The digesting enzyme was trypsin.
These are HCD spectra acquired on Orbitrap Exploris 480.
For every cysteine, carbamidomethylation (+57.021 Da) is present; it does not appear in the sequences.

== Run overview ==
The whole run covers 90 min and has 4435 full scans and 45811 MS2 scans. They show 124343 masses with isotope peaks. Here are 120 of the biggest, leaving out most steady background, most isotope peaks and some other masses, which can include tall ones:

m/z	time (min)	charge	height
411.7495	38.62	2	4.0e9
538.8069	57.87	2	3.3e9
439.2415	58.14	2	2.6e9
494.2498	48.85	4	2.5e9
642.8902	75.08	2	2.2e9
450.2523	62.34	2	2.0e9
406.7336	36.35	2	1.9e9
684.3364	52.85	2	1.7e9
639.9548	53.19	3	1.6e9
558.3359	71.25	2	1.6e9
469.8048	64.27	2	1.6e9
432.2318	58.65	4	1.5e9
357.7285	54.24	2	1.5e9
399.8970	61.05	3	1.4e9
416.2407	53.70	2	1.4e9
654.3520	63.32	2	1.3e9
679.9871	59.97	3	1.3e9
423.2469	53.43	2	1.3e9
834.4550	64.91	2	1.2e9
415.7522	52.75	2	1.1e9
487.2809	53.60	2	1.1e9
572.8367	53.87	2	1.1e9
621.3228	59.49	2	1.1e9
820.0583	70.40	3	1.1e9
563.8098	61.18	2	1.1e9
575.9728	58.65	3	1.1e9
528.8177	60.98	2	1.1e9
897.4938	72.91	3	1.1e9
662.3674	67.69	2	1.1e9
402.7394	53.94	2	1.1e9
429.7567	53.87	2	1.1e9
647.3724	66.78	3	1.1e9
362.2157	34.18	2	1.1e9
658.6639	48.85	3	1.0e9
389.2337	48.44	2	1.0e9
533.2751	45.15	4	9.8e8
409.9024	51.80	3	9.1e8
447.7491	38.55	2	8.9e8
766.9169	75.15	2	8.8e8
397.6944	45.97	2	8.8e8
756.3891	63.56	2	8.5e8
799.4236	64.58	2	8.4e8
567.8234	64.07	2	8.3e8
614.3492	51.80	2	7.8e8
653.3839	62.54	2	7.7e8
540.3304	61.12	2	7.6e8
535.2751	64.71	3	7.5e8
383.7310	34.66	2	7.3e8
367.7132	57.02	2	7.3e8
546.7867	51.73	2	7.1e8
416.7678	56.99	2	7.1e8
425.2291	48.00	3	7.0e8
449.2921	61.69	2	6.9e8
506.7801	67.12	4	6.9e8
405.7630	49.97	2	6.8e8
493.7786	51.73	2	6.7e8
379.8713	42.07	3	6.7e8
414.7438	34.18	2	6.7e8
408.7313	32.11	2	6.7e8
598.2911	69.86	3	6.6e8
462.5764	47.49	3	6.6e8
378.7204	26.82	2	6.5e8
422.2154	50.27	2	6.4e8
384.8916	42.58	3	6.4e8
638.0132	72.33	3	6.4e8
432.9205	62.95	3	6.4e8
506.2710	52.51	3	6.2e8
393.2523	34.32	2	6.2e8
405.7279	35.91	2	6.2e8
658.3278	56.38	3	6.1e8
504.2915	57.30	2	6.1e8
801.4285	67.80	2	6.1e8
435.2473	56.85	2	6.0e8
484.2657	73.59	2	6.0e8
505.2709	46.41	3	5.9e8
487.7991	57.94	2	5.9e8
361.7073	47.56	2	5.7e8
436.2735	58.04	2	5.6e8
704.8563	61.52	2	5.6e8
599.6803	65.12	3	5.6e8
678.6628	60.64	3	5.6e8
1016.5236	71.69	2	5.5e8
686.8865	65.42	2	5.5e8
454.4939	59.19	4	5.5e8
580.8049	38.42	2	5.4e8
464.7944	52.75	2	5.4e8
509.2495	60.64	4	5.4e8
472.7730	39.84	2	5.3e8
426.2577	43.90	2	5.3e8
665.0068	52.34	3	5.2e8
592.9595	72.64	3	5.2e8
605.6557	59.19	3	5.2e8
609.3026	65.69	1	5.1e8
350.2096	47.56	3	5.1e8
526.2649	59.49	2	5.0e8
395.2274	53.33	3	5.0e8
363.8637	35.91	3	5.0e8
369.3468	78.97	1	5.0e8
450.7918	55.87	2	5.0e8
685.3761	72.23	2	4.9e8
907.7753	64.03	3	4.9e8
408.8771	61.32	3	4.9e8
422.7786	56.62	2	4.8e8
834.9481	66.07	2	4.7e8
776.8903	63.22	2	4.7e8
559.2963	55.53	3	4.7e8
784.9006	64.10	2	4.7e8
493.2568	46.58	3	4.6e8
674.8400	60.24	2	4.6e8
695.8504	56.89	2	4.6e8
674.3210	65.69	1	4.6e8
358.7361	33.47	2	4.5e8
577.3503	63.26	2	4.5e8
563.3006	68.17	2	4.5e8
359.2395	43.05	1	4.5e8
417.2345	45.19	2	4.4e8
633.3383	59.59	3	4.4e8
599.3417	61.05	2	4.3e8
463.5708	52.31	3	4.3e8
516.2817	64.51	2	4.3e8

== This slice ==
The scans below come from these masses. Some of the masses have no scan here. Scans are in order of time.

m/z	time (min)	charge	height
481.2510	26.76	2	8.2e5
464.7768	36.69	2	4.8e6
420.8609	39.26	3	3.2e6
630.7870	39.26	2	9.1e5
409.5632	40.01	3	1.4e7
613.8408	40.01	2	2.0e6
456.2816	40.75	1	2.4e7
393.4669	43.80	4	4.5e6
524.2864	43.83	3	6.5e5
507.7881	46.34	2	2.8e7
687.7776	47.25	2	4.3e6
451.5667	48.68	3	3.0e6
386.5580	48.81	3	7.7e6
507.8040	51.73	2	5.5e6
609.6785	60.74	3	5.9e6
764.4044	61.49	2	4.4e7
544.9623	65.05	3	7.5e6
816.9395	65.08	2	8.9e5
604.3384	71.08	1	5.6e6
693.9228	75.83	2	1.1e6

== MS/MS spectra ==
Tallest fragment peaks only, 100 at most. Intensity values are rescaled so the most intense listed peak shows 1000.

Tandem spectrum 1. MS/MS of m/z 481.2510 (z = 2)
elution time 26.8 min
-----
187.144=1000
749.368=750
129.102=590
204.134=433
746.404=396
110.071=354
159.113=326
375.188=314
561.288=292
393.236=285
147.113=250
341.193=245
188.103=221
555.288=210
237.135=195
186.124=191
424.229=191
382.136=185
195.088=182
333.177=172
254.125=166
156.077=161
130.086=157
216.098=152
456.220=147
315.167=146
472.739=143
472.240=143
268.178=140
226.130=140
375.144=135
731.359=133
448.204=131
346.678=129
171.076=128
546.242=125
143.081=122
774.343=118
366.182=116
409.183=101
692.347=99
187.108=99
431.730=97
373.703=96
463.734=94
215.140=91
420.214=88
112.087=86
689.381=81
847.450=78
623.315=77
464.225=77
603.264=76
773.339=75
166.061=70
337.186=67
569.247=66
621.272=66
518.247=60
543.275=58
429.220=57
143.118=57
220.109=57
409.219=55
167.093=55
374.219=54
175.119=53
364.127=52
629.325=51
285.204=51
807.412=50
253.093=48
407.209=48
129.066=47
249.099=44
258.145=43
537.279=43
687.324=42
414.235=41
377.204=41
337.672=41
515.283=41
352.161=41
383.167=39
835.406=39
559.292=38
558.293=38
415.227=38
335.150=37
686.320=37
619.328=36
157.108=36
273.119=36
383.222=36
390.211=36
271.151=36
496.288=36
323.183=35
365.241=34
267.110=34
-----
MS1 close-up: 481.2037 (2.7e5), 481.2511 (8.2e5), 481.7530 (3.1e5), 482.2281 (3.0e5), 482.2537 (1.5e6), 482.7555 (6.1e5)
Fragment annotation: y1 +K 147.113, y2 +G 204.134, y3 +E 333.177, y4 +D 448.204, y5 +L 561.288, y6 +K 689.381, y7 +G 746.404, y7++ 373.703, y8 +T 847.450, y8++ 424.229, b2 +NT 216.098, b3 +G 273.119, b6 +KLD 629.325, b6++ 315.167, y1-H2O 129.102, y1-NH3 130.086, y2-H2O 186.124, y2-NH3 187.108, y5-H2O 543.275, y8-H2O++ 415.227, b5-H2O 496.288, a2 188.103, precursor-H2O++ 472.240, precursor-NH3++ 472.739, int(GKLD) 414.235
Candidate: NTGKLDEGK
Estimated probability: 0.99

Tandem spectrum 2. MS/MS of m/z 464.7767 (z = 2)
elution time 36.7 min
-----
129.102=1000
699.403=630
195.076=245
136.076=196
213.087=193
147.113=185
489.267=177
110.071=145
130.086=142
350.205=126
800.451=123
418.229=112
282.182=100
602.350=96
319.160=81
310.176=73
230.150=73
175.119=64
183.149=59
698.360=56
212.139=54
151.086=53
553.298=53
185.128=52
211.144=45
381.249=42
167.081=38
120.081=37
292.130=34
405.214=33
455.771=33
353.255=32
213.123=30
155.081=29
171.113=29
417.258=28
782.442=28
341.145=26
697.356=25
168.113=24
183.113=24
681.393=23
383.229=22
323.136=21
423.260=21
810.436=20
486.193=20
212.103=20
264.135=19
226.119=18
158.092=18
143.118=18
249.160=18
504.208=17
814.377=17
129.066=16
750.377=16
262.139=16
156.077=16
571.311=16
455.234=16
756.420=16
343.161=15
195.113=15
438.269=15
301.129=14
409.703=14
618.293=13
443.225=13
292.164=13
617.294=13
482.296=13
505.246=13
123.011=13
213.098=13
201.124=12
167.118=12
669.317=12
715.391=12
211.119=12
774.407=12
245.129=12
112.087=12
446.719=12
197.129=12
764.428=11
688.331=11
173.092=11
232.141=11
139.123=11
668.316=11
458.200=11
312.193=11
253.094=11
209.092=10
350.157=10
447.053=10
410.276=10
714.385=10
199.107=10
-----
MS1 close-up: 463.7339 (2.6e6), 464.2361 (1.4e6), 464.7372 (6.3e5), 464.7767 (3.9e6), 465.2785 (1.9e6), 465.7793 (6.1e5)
Fragment annotation: y1 +K 147.113, y2 +D 262.139, y3 +G 319.160, y4 +V 418.229, y5 +A 489.267, y6 +L 602.350, y7 +P 699.403, y7++ 350.205, y8 +T 800.451, b2 +KT 230.150, b8 782.442, y1-H2O 129.102, y1-NH3 130.086, y7-H2O 681.393, b2-H2O 212.139, b2-NH3 213.123, b3-NH3 310.176, b4-NH3 423.260, b8-H2O 764.428, precursor-H2O++ 455.771, int(PLA) 282.182, int(TPL) 312.193, int(AVGD) 343.161, int(PLAV) 381.249, int(TPLA) 383.229, int(PLAVG) 438.269, int(PLAVGD) 553.298
Candidate: KTPLAVGDK
Estimated probability: 0.99

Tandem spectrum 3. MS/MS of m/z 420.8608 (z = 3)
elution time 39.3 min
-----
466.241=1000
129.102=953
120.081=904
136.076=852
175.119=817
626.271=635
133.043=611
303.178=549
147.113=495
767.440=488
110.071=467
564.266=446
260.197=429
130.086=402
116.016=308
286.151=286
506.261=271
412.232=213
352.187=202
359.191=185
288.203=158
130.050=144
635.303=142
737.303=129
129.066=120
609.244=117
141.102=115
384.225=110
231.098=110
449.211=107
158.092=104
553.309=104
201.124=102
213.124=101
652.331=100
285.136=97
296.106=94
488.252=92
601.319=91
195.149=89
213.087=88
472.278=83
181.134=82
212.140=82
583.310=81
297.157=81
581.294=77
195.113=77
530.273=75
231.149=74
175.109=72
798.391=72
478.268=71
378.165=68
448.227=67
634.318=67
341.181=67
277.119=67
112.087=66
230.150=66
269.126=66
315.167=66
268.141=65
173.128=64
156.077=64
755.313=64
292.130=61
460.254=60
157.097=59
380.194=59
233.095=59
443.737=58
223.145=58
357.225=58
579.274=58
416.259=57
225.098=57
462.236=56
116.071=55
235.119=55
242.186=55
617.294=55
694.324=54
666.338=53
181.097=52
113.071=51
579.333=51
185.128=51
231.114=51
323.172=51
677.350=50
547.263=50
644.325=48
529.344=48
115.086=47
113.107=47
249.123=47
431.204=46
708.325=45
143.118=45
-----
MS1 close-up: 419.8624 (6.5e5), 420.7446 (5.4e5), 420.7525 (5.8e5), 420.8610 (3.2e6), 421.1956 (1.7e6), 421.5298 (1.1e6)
Fragment annotation: y1 +R 175.119, y2 +Q 303.178, y3 +Y 466.241, y4 +C 626.271, y5 +E 755.313, y8+++ +TEF 378.165, b2 +KT 230.150, b3 +E 359.191, b4 +F 506.261, b5 +E 635.303, y1-NH3 158.092, y2-NH3 286.151, y3-H2O 448.227, y3-NH3 449.211, y4-NH3 609.244, y5-H2O 737.303, b2-H2O 212.140, b2-NH3 213.124, b3-H2O 341.181, b4-H2O 488.252, b5-H2O 617.294, a4 478.268, int(TE-H2O) 213.087, int(TE) 231.098, int(EF-CO) 249.123, int(EF) 277.119, int(YQ) 292.130, imm(R-NH3) 112.087, imm(F) 120.081, imm(C(cam)) 133.043, imm(Y) 136.076
Candidate: KTEFECYQR
Estimated probability: 0.99

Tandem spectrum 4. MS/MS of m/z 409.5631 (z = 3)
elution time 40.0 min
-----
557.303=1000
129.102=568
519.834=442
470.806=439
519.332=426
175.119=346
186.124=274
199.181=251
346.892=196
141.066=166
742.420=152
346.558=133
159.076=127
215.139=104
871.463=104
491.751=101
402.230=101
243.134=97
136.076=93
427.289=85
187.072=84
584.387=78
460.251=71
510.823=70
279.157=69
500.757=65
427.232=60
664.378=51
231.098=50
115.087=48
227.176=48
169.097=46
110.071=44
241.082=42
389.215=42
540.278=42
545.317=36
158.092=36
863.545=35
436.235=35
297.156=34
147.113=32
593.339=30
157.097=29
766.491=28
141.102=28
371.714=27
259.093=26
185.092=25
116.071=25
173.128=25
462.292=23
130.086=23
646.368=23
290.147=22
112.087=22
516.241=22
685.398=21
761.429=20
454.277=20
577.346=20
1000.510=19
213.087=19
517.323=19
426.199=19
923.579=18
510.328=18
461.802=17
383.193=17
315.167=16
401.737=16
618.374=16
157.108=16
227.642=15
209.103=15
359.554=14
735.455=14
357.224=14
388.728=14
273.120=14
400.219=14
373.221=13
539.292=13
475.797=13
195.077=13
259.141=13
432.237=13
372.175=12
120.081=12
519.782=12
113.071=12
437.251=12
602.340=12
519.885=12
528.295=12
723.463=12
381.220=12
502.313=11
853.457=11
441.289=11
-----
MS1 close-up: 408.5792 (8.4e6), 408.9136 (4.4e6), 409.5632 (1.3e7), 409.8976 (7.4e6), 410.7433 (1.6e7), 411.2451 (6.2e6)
Fragment annotation: y1 +R 175.119, y2 +D 290.147, y3 +V 389.215, y4 +A 460.251, y5 +P 557.303, y5++ 279.157, y6 +K 685.398, y7 +G 742.420, y7++ 371.714, y8 +E 871.463, y8++ 436.235, y9 +E 1000.510, y9++ 500.757, b2 +IL 227.176, y1-H2O 157.108, y1-NH3 158.092, y2-NH3 273.120, y5-H2O 539.292, y5-NH3 540.278, y8-H2O 853.457, y8-H2O++ 427.232, y9-H2O++ 491.751, a2 199.181, int(EGK-H2O) 297.156, int(EGK) 315.167, int(LEE) 372.175, int(PAVD) 383.193, imm(R-NH3) 112.087
Candidate: ILEEGKPAVDR
Estimated probability: 0.99

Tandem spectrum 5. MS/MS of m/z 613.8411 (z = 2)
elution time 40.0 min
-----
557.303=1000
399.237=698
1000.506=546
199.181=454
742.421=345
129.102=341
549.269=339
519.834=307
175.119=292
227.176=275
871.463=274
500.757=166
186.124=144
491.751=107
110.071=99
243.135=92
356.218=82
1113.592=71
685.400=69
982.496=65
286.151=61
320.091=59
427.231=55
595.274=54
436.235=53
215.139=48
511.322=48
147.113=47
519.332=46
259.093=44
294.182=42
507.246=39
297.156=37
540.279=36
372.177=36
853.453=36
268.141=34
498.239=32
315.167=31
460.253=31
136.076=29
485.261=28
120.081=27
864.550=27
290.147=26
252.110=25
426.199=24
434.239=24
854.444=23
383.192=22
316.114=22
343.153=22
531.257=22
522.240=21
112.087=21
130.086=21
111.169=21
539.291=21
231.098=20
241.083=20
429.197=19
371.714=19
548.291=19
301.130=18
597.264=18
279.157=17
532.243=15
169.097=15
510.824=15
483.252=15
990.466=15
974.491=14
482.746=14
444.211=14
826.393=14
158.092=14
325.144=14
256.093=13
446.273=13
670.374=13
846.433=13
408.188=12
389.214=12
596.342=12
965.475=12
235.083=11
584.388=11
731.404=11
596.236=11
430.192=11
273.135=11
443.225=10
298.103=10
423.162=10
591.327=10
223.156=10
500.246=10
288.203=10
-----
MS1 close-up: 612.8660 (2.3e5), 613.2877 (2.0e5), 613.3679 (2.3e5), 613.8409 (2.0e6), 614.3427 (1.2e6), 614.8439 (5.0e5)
Same neutral mass as scan 4, in a different charge state and at about the same time. Recurring here: scan 4's y5++, y6, y7, y7++, y8, y8++, y9 and y9++.
Fragment annotation: y1 +R 175.119, y2 +D 290.147, y3 +V 389.214, y4 +A 460.253, y5 +P 557.303, y5++ 279.157, y6 +K 685.400, y7 +G 742.421, y7++ 371.714, y8 +E 871.463, y8++ 436.235, y9 +E 1000.506, y9++ 500.757, y10 +L 1113.592, b2 +IL 227.176, b3 +E 356.218, b4 +E 485.261, b6 +GK 670.374, y1-NH3 158.092, y4-NH3 443.225, y5-H2O 539.291, y5-NH3 540.279, y8-H2O 853.453, y8-NH3 854.444, y8-H2O++ 427.231, y9-H2O 982.496, y9-H2O++ 491.751, y10-H2O++ 548.291, a2 199.181, int(PA) 169.097, int(GK) 186.124, int(LE-CO) 215.139, int(EE-CO) 231.098, int(EE-H2O) 241.083, int(LE) 243.135, int(EE) 259.093, int(EGK-H2O) 297.156, int(EEG-H2O) 298.103, int(EGK) 315.167, int(EEG) 316.114, int(LEE) 372.177, int(PAVD) 383.192, int(LEEG) 429.197, int(EEGK) 444.211, imm(R-NH3) 112.087
Candidate: ILEEGKPAVDR
Estimated probability: 0.99

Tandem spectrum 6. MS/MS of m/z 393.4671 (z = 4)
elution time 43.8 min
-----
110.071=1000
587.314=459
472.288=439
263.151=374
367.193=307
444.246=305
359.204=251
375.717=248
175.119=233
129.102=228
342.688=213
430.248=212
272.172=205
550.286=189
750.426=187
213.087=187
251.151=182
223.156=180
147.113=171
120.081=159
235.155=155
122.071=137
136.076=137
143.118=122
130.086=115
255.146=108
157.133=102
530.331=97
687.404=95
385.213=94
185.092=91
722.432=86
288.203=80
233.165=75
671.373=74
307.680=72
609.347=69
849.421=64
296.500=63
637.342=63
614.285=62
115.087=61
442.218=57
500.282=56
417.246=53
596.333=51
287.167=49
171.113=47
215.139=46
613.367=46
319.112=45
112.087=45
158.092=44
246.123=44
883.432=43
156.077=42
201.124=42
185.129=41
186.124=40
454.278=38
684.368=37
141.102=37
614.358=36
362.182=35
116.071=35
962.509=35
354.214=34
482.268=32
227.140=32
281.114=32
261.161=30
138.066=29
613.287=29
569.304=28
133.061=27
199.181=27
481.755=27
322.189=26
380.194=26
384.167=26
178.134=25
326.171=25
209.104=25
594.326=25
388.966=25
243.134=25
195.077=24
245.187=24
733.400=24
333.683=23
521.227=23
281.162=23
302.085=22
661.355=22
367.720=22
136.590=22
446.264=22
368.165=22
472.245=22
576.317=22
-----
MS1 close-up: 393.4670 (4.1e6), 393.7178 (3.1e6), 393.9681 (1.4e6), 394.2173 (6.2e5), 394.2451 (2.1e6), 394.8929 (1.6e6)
Fragment annotation: y1 +R 175.119, y2 +P 272.172, y2++ 136.590, y3 +S 359.204, y4 +L 472.288, y5 +D 587.314, y6 +P 684.368, y6++ 342.688, y10++ 596.333, b2 +HL 251.151, b3 +E 380.194, b5 +TL 594.326, b6 +R 750.426, b6++ 375.717, b7++ +H 444.246, b7+++ 296.500, b9++ +PD 550.286, b9+++ 367.193, y1-NH3 158.092, y2-NH3 255.146, y4-H2O 454.278, y5-H2O 569.304, y6-H2O++ 333.683, b3-H2O 362.182, b5-H2O 576.317, b6-NH3 733.400, a2 223.156, a6 722.432, precursor-H2O++++ 388.966, int(SP) 185.092, int(LS) 201.124, int(PD) 213.087, int(TL) 215.139, int(LE) 243.134, int(PDL) 326.171, int(ETLR) 500.282, imm(H) 110.071, imm(R-NH3) 112.087
Candidate: HLETLRHPDLSPR
Estimated probability: 0.99

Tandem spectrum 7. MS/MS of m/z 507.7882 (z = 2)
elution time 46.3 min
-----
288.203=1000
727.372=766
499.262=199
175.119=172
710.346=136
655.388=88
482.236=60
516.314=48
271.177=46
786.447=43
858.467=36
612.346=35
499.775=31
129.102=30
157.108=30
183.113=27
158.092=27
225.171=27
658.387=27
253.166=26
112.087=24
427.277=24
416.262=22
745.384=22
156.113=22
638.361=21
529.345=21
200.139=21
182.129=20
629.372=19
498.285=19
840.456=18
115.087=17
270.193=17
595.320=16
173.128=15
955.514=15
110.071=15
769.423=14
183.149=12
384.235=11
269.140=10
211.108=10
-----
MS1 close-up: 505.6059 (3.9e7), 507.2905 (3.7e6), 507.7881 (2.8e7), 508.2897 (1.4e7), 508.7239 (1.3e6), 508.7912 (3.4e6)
Fragment annotation: y1 +R 175.119, y2 +I 288.203, y4 +LD 516.314, y6 +ND 745.384, y7 +L 858.467, b2 +RL 270.193, b3 +N 384.235, b4 +D 499.262, b5 +L 612.346, b6 +D 727.372, b7 +I 840.456, y1-H2O 157.108, y1-NH3 158.092, y2-NH3 271.177, b2-NH3 253.166, b4-NH3 482.236, b5-NH3 595.320, b6-NH3 710.346, imm(R-NH3) 112.087
Candidate: RLNDLDIR
Estimated probability: 0.99

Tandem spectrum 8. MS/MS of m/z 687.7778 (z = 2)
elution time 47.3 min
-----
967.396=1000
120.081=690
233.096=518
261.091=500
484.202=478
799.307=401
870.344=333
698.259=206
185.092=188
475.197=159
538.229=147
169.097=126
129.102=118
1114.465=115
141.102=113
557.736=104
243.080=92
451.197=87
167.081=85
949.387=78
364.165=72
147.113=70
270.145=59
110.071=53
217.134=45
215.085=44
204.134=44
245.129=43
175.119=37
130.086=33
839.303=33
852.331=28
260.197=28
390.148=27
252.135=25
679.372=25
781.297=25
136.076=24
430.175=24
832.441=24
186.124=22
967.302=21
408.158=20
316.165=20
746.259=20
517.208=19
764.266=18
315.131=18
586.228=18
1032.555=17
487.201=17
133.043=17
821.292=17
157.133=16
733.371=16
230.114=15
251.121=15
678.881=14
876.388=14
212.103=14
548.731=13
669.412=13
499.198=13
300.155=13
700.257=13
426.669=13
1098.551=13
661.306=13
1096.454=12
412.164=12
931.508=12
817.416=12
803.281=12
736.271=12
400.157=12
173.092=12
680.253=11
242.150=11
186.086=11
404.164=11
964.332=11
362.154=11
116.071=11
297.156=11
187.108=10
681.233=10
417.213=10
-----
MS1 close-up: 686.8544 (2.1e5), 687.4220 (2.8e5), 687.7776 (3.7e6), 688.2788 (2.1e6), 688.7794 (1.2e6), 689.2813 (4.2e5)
Fragment annotation: y1 +K 147.113, y2 +G 204.134, y3 +C 364.165, y4 +S 451.197, y5 +S 538.229, y6 +C 698.259, y7 +T 799.307, y7++ 400.157, y8 +A 870.344, y9 +P 967.396, y9++ 484.202, y10 +F 1114.465, y10++ 557.736, b2 +EM 261.091, b3 +F 408.158, y1-H2O 129.102, y1-NH3 130.086, y2-H2O 186.124, y2-NH3 187.108, y6-H2O 680.253, y6-NH3 681.233, y7-H2O 781.297, y8-H2O 852.331, y8-H2O++ 426.669, y9-H2O 949.387, y9-H2O++ 475.197, y10-H2O 1096.454, y10-H2O++ 548.731, b2-H2O 243.080, b3-H2O 390.148, b4-H2O 487.201, a2 233.096, int(PA-CO) 141.102, int(PA) 169.097, int(AT) 173.092, int(FP-CO) 217.134, int(FP) 245.129, int(PAT-H2O) 252.135, int(PAT) 270.145, int(FPA) 316.165, int(FPAT) 417.213, int(PATC) 430.175, int(PATCS) 517.208, imm(F) 120.081, imm(C(cam)) 133.043
Candidate: EMFPATCSSCGK
Estimated probability: 0.99

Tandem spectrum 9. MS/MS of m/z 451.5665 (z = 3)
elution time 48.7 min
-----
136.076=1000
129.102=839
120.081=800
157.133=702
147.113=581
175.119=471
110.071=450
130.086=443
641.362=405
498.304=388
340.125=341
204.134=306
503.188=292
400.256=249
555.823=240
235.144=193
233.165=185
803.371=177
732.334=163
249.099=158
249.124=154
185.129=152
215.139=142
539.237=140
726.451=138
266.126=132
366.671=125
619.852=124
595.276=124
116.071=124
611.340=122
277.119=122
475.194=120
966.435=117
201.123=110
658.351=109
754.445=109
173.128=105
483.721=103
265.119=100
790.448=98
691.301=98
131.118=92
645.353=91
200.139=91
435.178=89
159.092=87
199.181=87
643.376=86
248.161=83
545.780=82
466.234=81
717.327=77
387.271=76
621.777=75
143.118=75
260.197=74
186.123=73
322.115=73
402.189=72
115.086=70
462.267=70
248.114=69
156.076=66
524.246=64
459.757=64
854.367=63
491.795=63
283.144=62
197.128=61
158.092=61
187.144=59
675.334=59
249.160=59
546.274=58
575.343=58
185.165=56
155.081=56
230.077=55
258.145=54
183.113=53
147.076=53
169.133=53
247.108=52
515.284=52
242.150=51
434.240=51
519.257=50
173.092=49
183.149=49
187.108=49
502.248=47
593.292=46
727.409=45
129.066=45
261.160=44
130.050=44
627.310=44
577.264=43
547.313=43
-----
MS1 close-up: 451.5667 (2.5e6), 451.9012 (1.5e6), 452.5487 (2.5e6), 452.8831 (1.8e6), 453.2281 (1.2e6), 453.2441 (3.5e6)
Fragment annotation: y1 +K 147.113, y2 +G 204.134, y4 +PV 400.256, y5 +D 515.284, y5++ 258.145, y6 +K 643.376, y7 +F 790.448, y9++ +GA 459.757, y11++ +GD 545.780, y12++ +Y 627.310, y1-H2O 129.102, y1-NH3 130.086, y2-H2O 186.123, y2-NH3 187.108, b12-NH3++ 595.276, a2 235.144, int(GDG) 230.077, imm(F) 120.081, imm(Y) 136.076
Candidate: VYGDGAFKDPVGK
Estimated probability: 0.99

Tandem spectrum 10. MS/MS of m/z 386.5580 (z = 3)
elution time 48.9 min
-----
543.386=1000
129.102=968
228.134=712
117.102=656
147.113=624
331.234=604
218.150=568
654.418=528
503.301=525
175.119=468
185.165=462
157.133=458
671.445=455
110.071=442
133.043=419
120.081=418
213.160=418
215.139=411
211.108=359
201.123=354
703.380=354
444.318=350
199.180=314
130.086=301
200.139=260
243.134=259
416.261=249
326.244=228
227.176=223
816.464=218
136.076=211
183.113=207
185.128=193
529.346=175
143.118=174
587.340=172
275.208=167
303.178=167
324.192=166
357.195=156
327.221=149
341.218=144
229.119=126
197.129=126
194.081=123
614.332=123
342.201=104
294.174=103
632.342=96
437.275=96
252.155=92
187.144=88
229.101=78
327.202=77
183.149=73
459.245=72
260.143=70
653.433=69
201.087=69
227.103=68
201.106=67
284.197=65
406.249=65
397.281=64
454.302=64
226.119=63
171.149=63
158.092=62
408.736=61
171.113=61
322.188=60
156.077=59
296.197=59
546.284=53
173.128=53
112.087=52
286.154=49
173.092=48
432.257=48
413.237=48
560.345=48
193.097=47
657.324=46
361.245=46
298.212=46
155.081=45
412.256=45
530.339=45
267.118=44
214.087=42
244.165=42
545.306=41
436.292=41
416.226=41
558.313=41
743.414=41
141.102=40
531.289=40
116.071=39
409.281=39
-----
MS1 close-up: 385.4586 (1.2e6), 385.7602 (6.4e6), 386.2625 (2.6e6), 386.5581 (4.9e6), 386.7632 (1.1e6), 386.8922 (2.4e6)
Fragment annotation: y1 +K 147.113, y2 +K 275.208, y3 +M 406.249, y4 +P 503.301, y4++ 252.155, y5 +E 632.342, y6 +A 703.380, y7 +L 816.464, y7++ 408.736, b2 +IE 243.134, b3 +V 342.201, y1-H2O 129.102, y1-NH3 130.086, y5-H2O 614.332, b3-H2O 324.192, b4-H2O 437.275, a2 215.139
Candidate: IEVLAEPMKK
Estimated probability: 0.99

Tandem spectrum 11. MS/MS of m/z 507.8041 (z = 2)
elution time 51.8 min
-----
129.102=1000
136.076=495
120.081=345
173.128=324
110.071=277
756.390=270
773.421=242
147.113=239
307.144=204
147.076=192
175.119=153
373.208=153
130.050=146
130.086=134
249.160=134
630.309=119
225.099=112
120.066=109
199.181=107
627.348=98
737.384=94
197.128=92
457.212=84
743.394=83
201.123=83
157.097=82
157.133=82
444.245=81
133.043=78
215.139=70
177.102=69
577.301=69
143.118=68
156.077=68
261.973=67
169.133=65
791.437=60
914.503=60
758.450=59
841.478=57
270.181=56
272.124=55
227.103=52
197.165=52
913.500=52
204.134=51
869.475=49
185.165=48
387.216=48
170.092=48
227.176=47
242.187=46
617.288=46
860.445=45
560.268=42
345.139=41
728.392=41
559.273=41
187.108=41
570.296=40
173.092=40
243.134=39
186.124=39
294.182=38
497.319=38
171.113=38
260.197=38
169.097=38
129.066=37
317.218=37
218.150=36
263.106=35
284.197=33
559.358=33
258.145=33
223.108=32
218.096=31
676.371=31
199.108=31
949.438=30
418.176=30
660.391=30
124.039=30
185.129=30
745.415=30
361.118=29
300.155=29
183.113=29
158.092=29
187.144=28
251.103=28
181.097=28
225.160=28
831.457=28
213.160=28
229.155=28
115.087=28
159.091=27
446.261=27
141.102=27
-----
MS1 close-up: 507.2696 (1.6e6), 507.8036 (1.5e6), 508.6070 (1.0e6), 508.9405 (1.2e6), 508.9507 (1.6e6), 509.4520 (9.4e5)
Fragment annotation: y1 +K 147.113, y2 +G 204.134, y3 +L 317.218, y4 +E 446.261, y5 +M 577.301, y6 +V 676.371, y7 +P 773.421, y7++ 387.216, b2 +KI 242.187, y1-H2O 129.102, y1-NH3 130.086, y2-H2O 186.124, y2-NH3 187.108, y7-NH3 756.390, y8-NH3 869.475, b2-NH3 225.160
Candidate: KIPVMELGK
Estimated probability: 0.99

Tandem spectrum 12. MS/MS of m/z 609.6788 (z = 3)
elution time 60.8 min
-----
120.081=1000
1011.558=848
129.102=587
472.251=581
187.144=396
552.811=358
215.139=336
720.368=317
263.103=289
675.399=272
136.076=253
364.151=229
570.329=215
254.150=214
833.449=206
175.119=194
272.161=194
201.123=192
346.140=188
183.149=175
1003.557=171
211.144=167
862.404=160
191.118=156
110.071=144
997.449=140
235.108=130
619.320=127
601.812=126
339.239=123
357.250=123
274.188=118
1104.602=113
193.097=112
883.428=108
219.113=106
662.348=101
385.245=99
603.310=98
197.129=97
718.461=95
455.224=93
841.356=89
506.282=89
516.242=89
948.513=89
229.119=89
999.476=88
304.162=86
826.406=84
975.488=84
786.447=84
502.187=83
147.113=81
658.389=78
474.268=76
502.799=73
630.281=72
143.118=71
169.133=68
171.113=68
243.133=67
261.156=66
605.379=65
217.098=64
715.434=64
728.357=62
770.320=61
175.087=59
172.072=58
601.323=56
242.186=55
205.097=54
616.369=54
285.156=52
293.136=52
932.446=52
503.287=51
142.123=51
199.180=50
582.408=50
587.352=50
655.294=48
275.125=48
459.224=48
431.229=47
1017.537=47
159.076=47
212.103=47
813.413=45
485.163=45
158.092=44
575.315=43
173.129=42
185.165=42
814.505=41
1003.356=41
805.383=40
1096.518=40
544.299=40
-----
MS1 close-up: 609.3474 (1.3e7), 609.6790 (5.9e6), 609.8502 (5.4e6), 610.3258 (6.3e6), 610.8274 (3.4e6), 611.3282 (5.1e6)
Fragment annotation: y1 +R 175.119, y2 +V 274.188, y4 +AE 474.268, y5 +I 587.352, y6 +A 658.389, y7 +Q 786.447, y9 +PQ 1011.558, y9++ 506.282, y10++ +K 570.329, y12++ +PL 675.399, b2 +FD 263.103, b3 +T 364.151, y1-NH3 158.092, b3-H2O 346.140, b4-H2O 459.224, a2 235.108, int(PLK) 339.239, imm(F) 120.081
Candidate: FDTLPLKPQQAIAEVR selected as M+1
Estimated probability: 0.99

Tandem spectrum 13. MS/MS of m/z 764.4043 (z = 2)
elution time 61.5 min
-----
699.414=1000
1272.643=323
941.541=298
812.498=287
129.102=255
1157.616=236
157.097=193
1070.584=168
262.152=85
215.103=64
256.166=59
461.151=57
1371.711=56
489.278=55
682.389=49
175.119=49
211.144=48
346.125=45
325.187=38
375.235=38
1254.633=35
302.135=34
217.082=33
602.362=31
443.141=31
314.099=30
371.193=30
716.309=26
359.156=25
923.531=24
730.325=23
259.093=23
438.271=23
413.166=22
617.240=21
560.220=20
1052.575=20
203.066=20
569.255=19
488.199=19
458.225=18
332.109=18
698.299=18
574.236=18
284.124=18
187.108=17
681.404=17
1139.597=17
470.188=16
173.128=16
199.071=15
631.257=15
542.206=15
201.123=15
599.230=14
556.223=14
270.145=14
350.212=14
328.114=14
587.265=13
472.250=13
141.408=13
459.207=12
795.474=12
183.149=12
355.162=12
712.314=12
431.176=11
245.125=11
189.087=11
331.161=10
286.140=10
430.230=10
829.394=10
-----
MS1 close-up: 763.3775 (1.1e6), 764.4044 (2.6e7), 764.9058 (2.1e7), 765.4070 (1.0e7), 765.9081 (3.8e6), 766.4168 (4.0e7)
Fragment annotation: y1 +R 175.119, y2 +S 262.152, y3 +I 375.235, y4 +N 489.278, y5 +L 602.362, y6 +P 699.414, y7 +L 812.498, y8 +E 941.541, y9 +E 1070.584, y10 +S 1157.616, y11 +D 1272.643, y12 +V 1371.711, b2 +GV 157.097, b3 +V 256.166, b4 +D 371.193, b5 +S 458.225, b6 +E 587.265, b7 +E 716.309, b8 +L 829.394, y2-NH3 245.125, y4-NH3 472.250, y6-H2O 681.404, y6-NH3 682.389, y7-NH3 795.474, y8-H2O 923.531, y9-H2O 1052.575, y10-H2O 1139.597, y11-H2O 1254.633, b6-H2O 569.255, b7-H2O 698.299, a2 129.102, a5 430.230, int(IS-CO) 173.128, int(LP-CO) 183.149, int(VD-CO) 187.108, int(SE-CO) 189.087, int(SE-H2O) 199.071, int(IS) 201.123, int(DS) 203.066, int(LP) 211.144, int(VD) 215.103, int(SE) 217.082, int(EE) 259.093, int(VDS-H2O) 284.124, int(VDS) 302.135, int(DSE-H2O) 314.099, int(PLN) 325.187, int(SEE-H2O) 328.114, int(DSE) 332.109, int(SEE) 346.125, int(VDSE) 431.176, int(LPLN) 438.271, int(SEEL) 459.207, int(DSEE) 461.151
Candidate: GVVDSEELPLNISR
Estimated probability: 0.99

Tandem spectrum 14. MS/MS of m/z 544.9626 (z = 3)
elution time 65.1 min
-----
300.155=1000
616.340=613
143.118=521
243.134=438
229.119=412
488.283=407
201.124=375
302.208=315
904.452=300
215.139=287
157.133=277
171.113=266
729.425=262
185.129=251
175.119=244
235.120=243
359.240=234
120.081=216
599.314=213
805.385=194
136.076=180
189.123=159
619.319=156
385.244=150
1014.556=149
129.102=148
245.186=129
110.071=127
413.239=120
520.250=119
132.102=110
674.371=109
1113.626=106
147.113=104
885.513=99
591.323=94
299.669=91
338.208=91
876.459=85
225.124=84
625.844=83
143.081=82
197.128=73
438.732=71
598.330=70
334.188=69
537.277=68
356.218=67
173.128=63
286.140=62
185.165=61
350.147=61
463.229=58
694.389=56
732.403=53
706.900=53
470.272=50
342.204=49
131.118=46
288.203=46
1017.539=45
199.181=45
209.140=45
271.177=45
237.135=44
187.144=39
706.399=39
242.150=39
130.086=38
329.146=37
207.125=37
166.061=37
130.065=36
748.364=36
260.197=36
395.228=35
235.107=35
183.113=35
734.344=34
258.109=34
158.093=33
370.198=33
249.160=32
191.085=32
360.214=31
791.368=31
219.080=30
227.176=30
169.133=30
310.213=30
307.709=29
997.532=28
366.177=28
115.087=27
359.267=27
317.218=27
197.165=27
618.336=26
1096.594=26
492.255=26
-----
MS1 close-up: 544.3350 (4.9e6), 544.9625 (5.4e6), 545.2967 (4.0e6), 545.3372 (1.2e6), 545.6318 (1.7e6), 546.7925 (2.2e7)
Fragment annotation: y1 +R 175.119, y2 +L 288.203, y3 +A 359.240, y4 +E 488.283, y5 +Q 616.340, y6 +L 729.425, y8 +GV 885.513, y9 +E 1014.556, y10 +V 1113.626, y11++ +H 625.844, y12++ +P 674.371, b2 +GL 171.113, b3 +D 286.140, b5 +PH 520.250, b6 +V 619.319, b7 +E 748.364, b8 +G 805.385, b9 +V 904.452, b10 +L 1017.539, y1-NH3 158.093, y2-NH3 271.177, y4-H2O 470.272, y5-H2O 598.330, y5-NH3 599.314, y5-H2O++ 299.669, y9-NH3 997.532, y10-NH3 1096.594, a2 143.118, a5 492.255, a6 591.323, a9 876.459, int(AL-CO) 157.133, int(AL) 185.129, int(LD-CO) 201.124, int(PH-CO) 207.125, int(HV-CO) 209.140, int(LD) 229.119, int(PH) 235.120, int(HV) 237.135, int(LQ) 242.150, int(QE) 258.109, int(QEA) 329.146, int(PHV) 334.188, int(DPH) 350.147, int(HVE) 366.177, int(LDPH) 463.229, imm(H) 110.071
Candidate: GLDPHVEGVLQEALR
Estimated probability: 0.99

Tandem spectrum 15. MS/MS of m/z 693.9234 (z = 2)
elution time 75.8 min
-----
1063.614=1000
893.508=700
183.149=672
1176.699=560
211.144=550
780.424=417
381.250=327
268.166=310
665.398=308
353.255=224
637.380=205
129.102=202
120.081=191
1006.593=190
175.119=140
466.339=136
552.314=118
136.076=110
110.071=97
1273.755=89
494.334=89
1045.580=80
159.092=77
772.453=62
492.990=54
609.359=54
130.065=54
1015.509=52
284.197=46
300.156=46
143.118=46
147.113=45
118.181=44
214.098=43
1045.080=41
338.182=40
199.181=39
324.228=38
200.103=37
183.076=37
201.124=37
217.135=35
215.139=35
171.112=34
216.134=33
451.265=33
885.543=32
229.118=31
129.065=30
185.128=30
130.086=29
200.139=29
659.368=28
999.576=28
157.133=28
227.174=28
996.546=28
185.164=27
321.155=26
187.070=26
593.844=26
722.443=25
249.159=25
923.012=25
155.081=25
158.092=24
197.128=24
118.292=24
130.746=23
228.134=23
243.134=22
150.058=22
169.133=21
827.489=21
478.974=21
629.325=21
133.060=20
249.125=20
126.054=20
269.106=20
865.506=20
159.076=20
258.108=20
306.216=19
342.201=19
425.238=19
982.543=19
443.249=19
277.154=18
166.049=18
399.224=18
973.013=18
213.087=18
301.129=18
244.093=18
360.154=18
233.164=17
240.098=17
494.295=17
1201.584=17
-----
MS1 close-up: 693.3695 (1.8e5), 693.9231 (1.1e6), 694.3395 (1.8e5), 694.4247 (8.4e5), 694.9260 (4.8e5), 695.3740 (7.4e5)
Fragment annotation: y1 +R 175.119, y2 +Y 338.182, y3 +L 451.265, y4 +T 552.314, y5 +I 665.398, y6 +D 780.424, y7 +L 893.508, y8 +I 1006.593, y9 +G 1063.614, y10 +L 1176.699, y11 +P 1273.755, y11++ 637.380, b2 +LP 211.144, b3 +L 324.228, b4 +G 381.250, b5 +I 494.334, b7 +LD 722.443, y1-NH3 158.092, y2-NH3 321.155, b3-H2O 306.216, a2 183.149, a4 353.255, a5 466.339, int(LG-CO) 143.118, int(LG) 171.112, int(IT-H2O) 197.128, int(IL-CO) 199.181, int(LD-CO) 201.124, int(IT) 215.139, int(IL) 227.174, int(LD) 229.118, int(LY-CO) 249.159, int(PLG) 268.166, int(LY) 277.154, int(LGI) 284.197, int(ILD) 342.201, int(GILD) 399.224, int(LDIT) 443.249, int(PLGILD) 609.359, imm(Y) 136.076
Candidate: LPLGILDITLYR
Estimated probability: 0.50
Could also be: IPLGLLDITLYR - 0.50
These differ only by I and L, which have the same mass.

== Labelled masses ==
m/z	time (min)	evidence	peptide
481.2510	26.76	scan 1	NTGKLDEGK
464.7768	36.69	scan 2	KTPLAVGDK
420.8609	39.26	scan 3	KTEFECYQR
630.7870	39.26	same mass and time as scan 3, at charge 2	KTEFECYQR
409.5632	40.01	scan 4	ILEEGKPAVDR
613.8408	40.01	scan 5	ILEEGKPAVDR
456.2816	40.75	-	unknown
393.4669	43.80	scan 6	HLETLRHPDLSPR
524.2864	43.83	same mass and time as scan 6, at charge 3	HLETLRHPDLSPR
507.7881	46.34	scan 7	RLNDLDIR
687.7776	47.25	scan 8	EMFPATCSSCGK
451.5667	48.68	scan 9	VYGDGAFKDPVGK
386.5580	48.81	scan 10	IEVLAEPMKK
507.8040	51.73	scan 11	KIPVMELGK
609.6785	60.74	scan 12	FDTLPLKPQQAIAEVR selected as M+1
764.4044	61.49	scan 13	GVVDSEELPLNISR
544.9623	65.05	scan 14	GLDPHVEGVLQEALR
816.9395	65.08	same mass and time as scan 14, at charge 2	GLDPHVEGVLQEALR
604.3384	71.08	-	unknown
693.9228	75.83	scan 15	LPLGILDITLYR (I or L uncertain)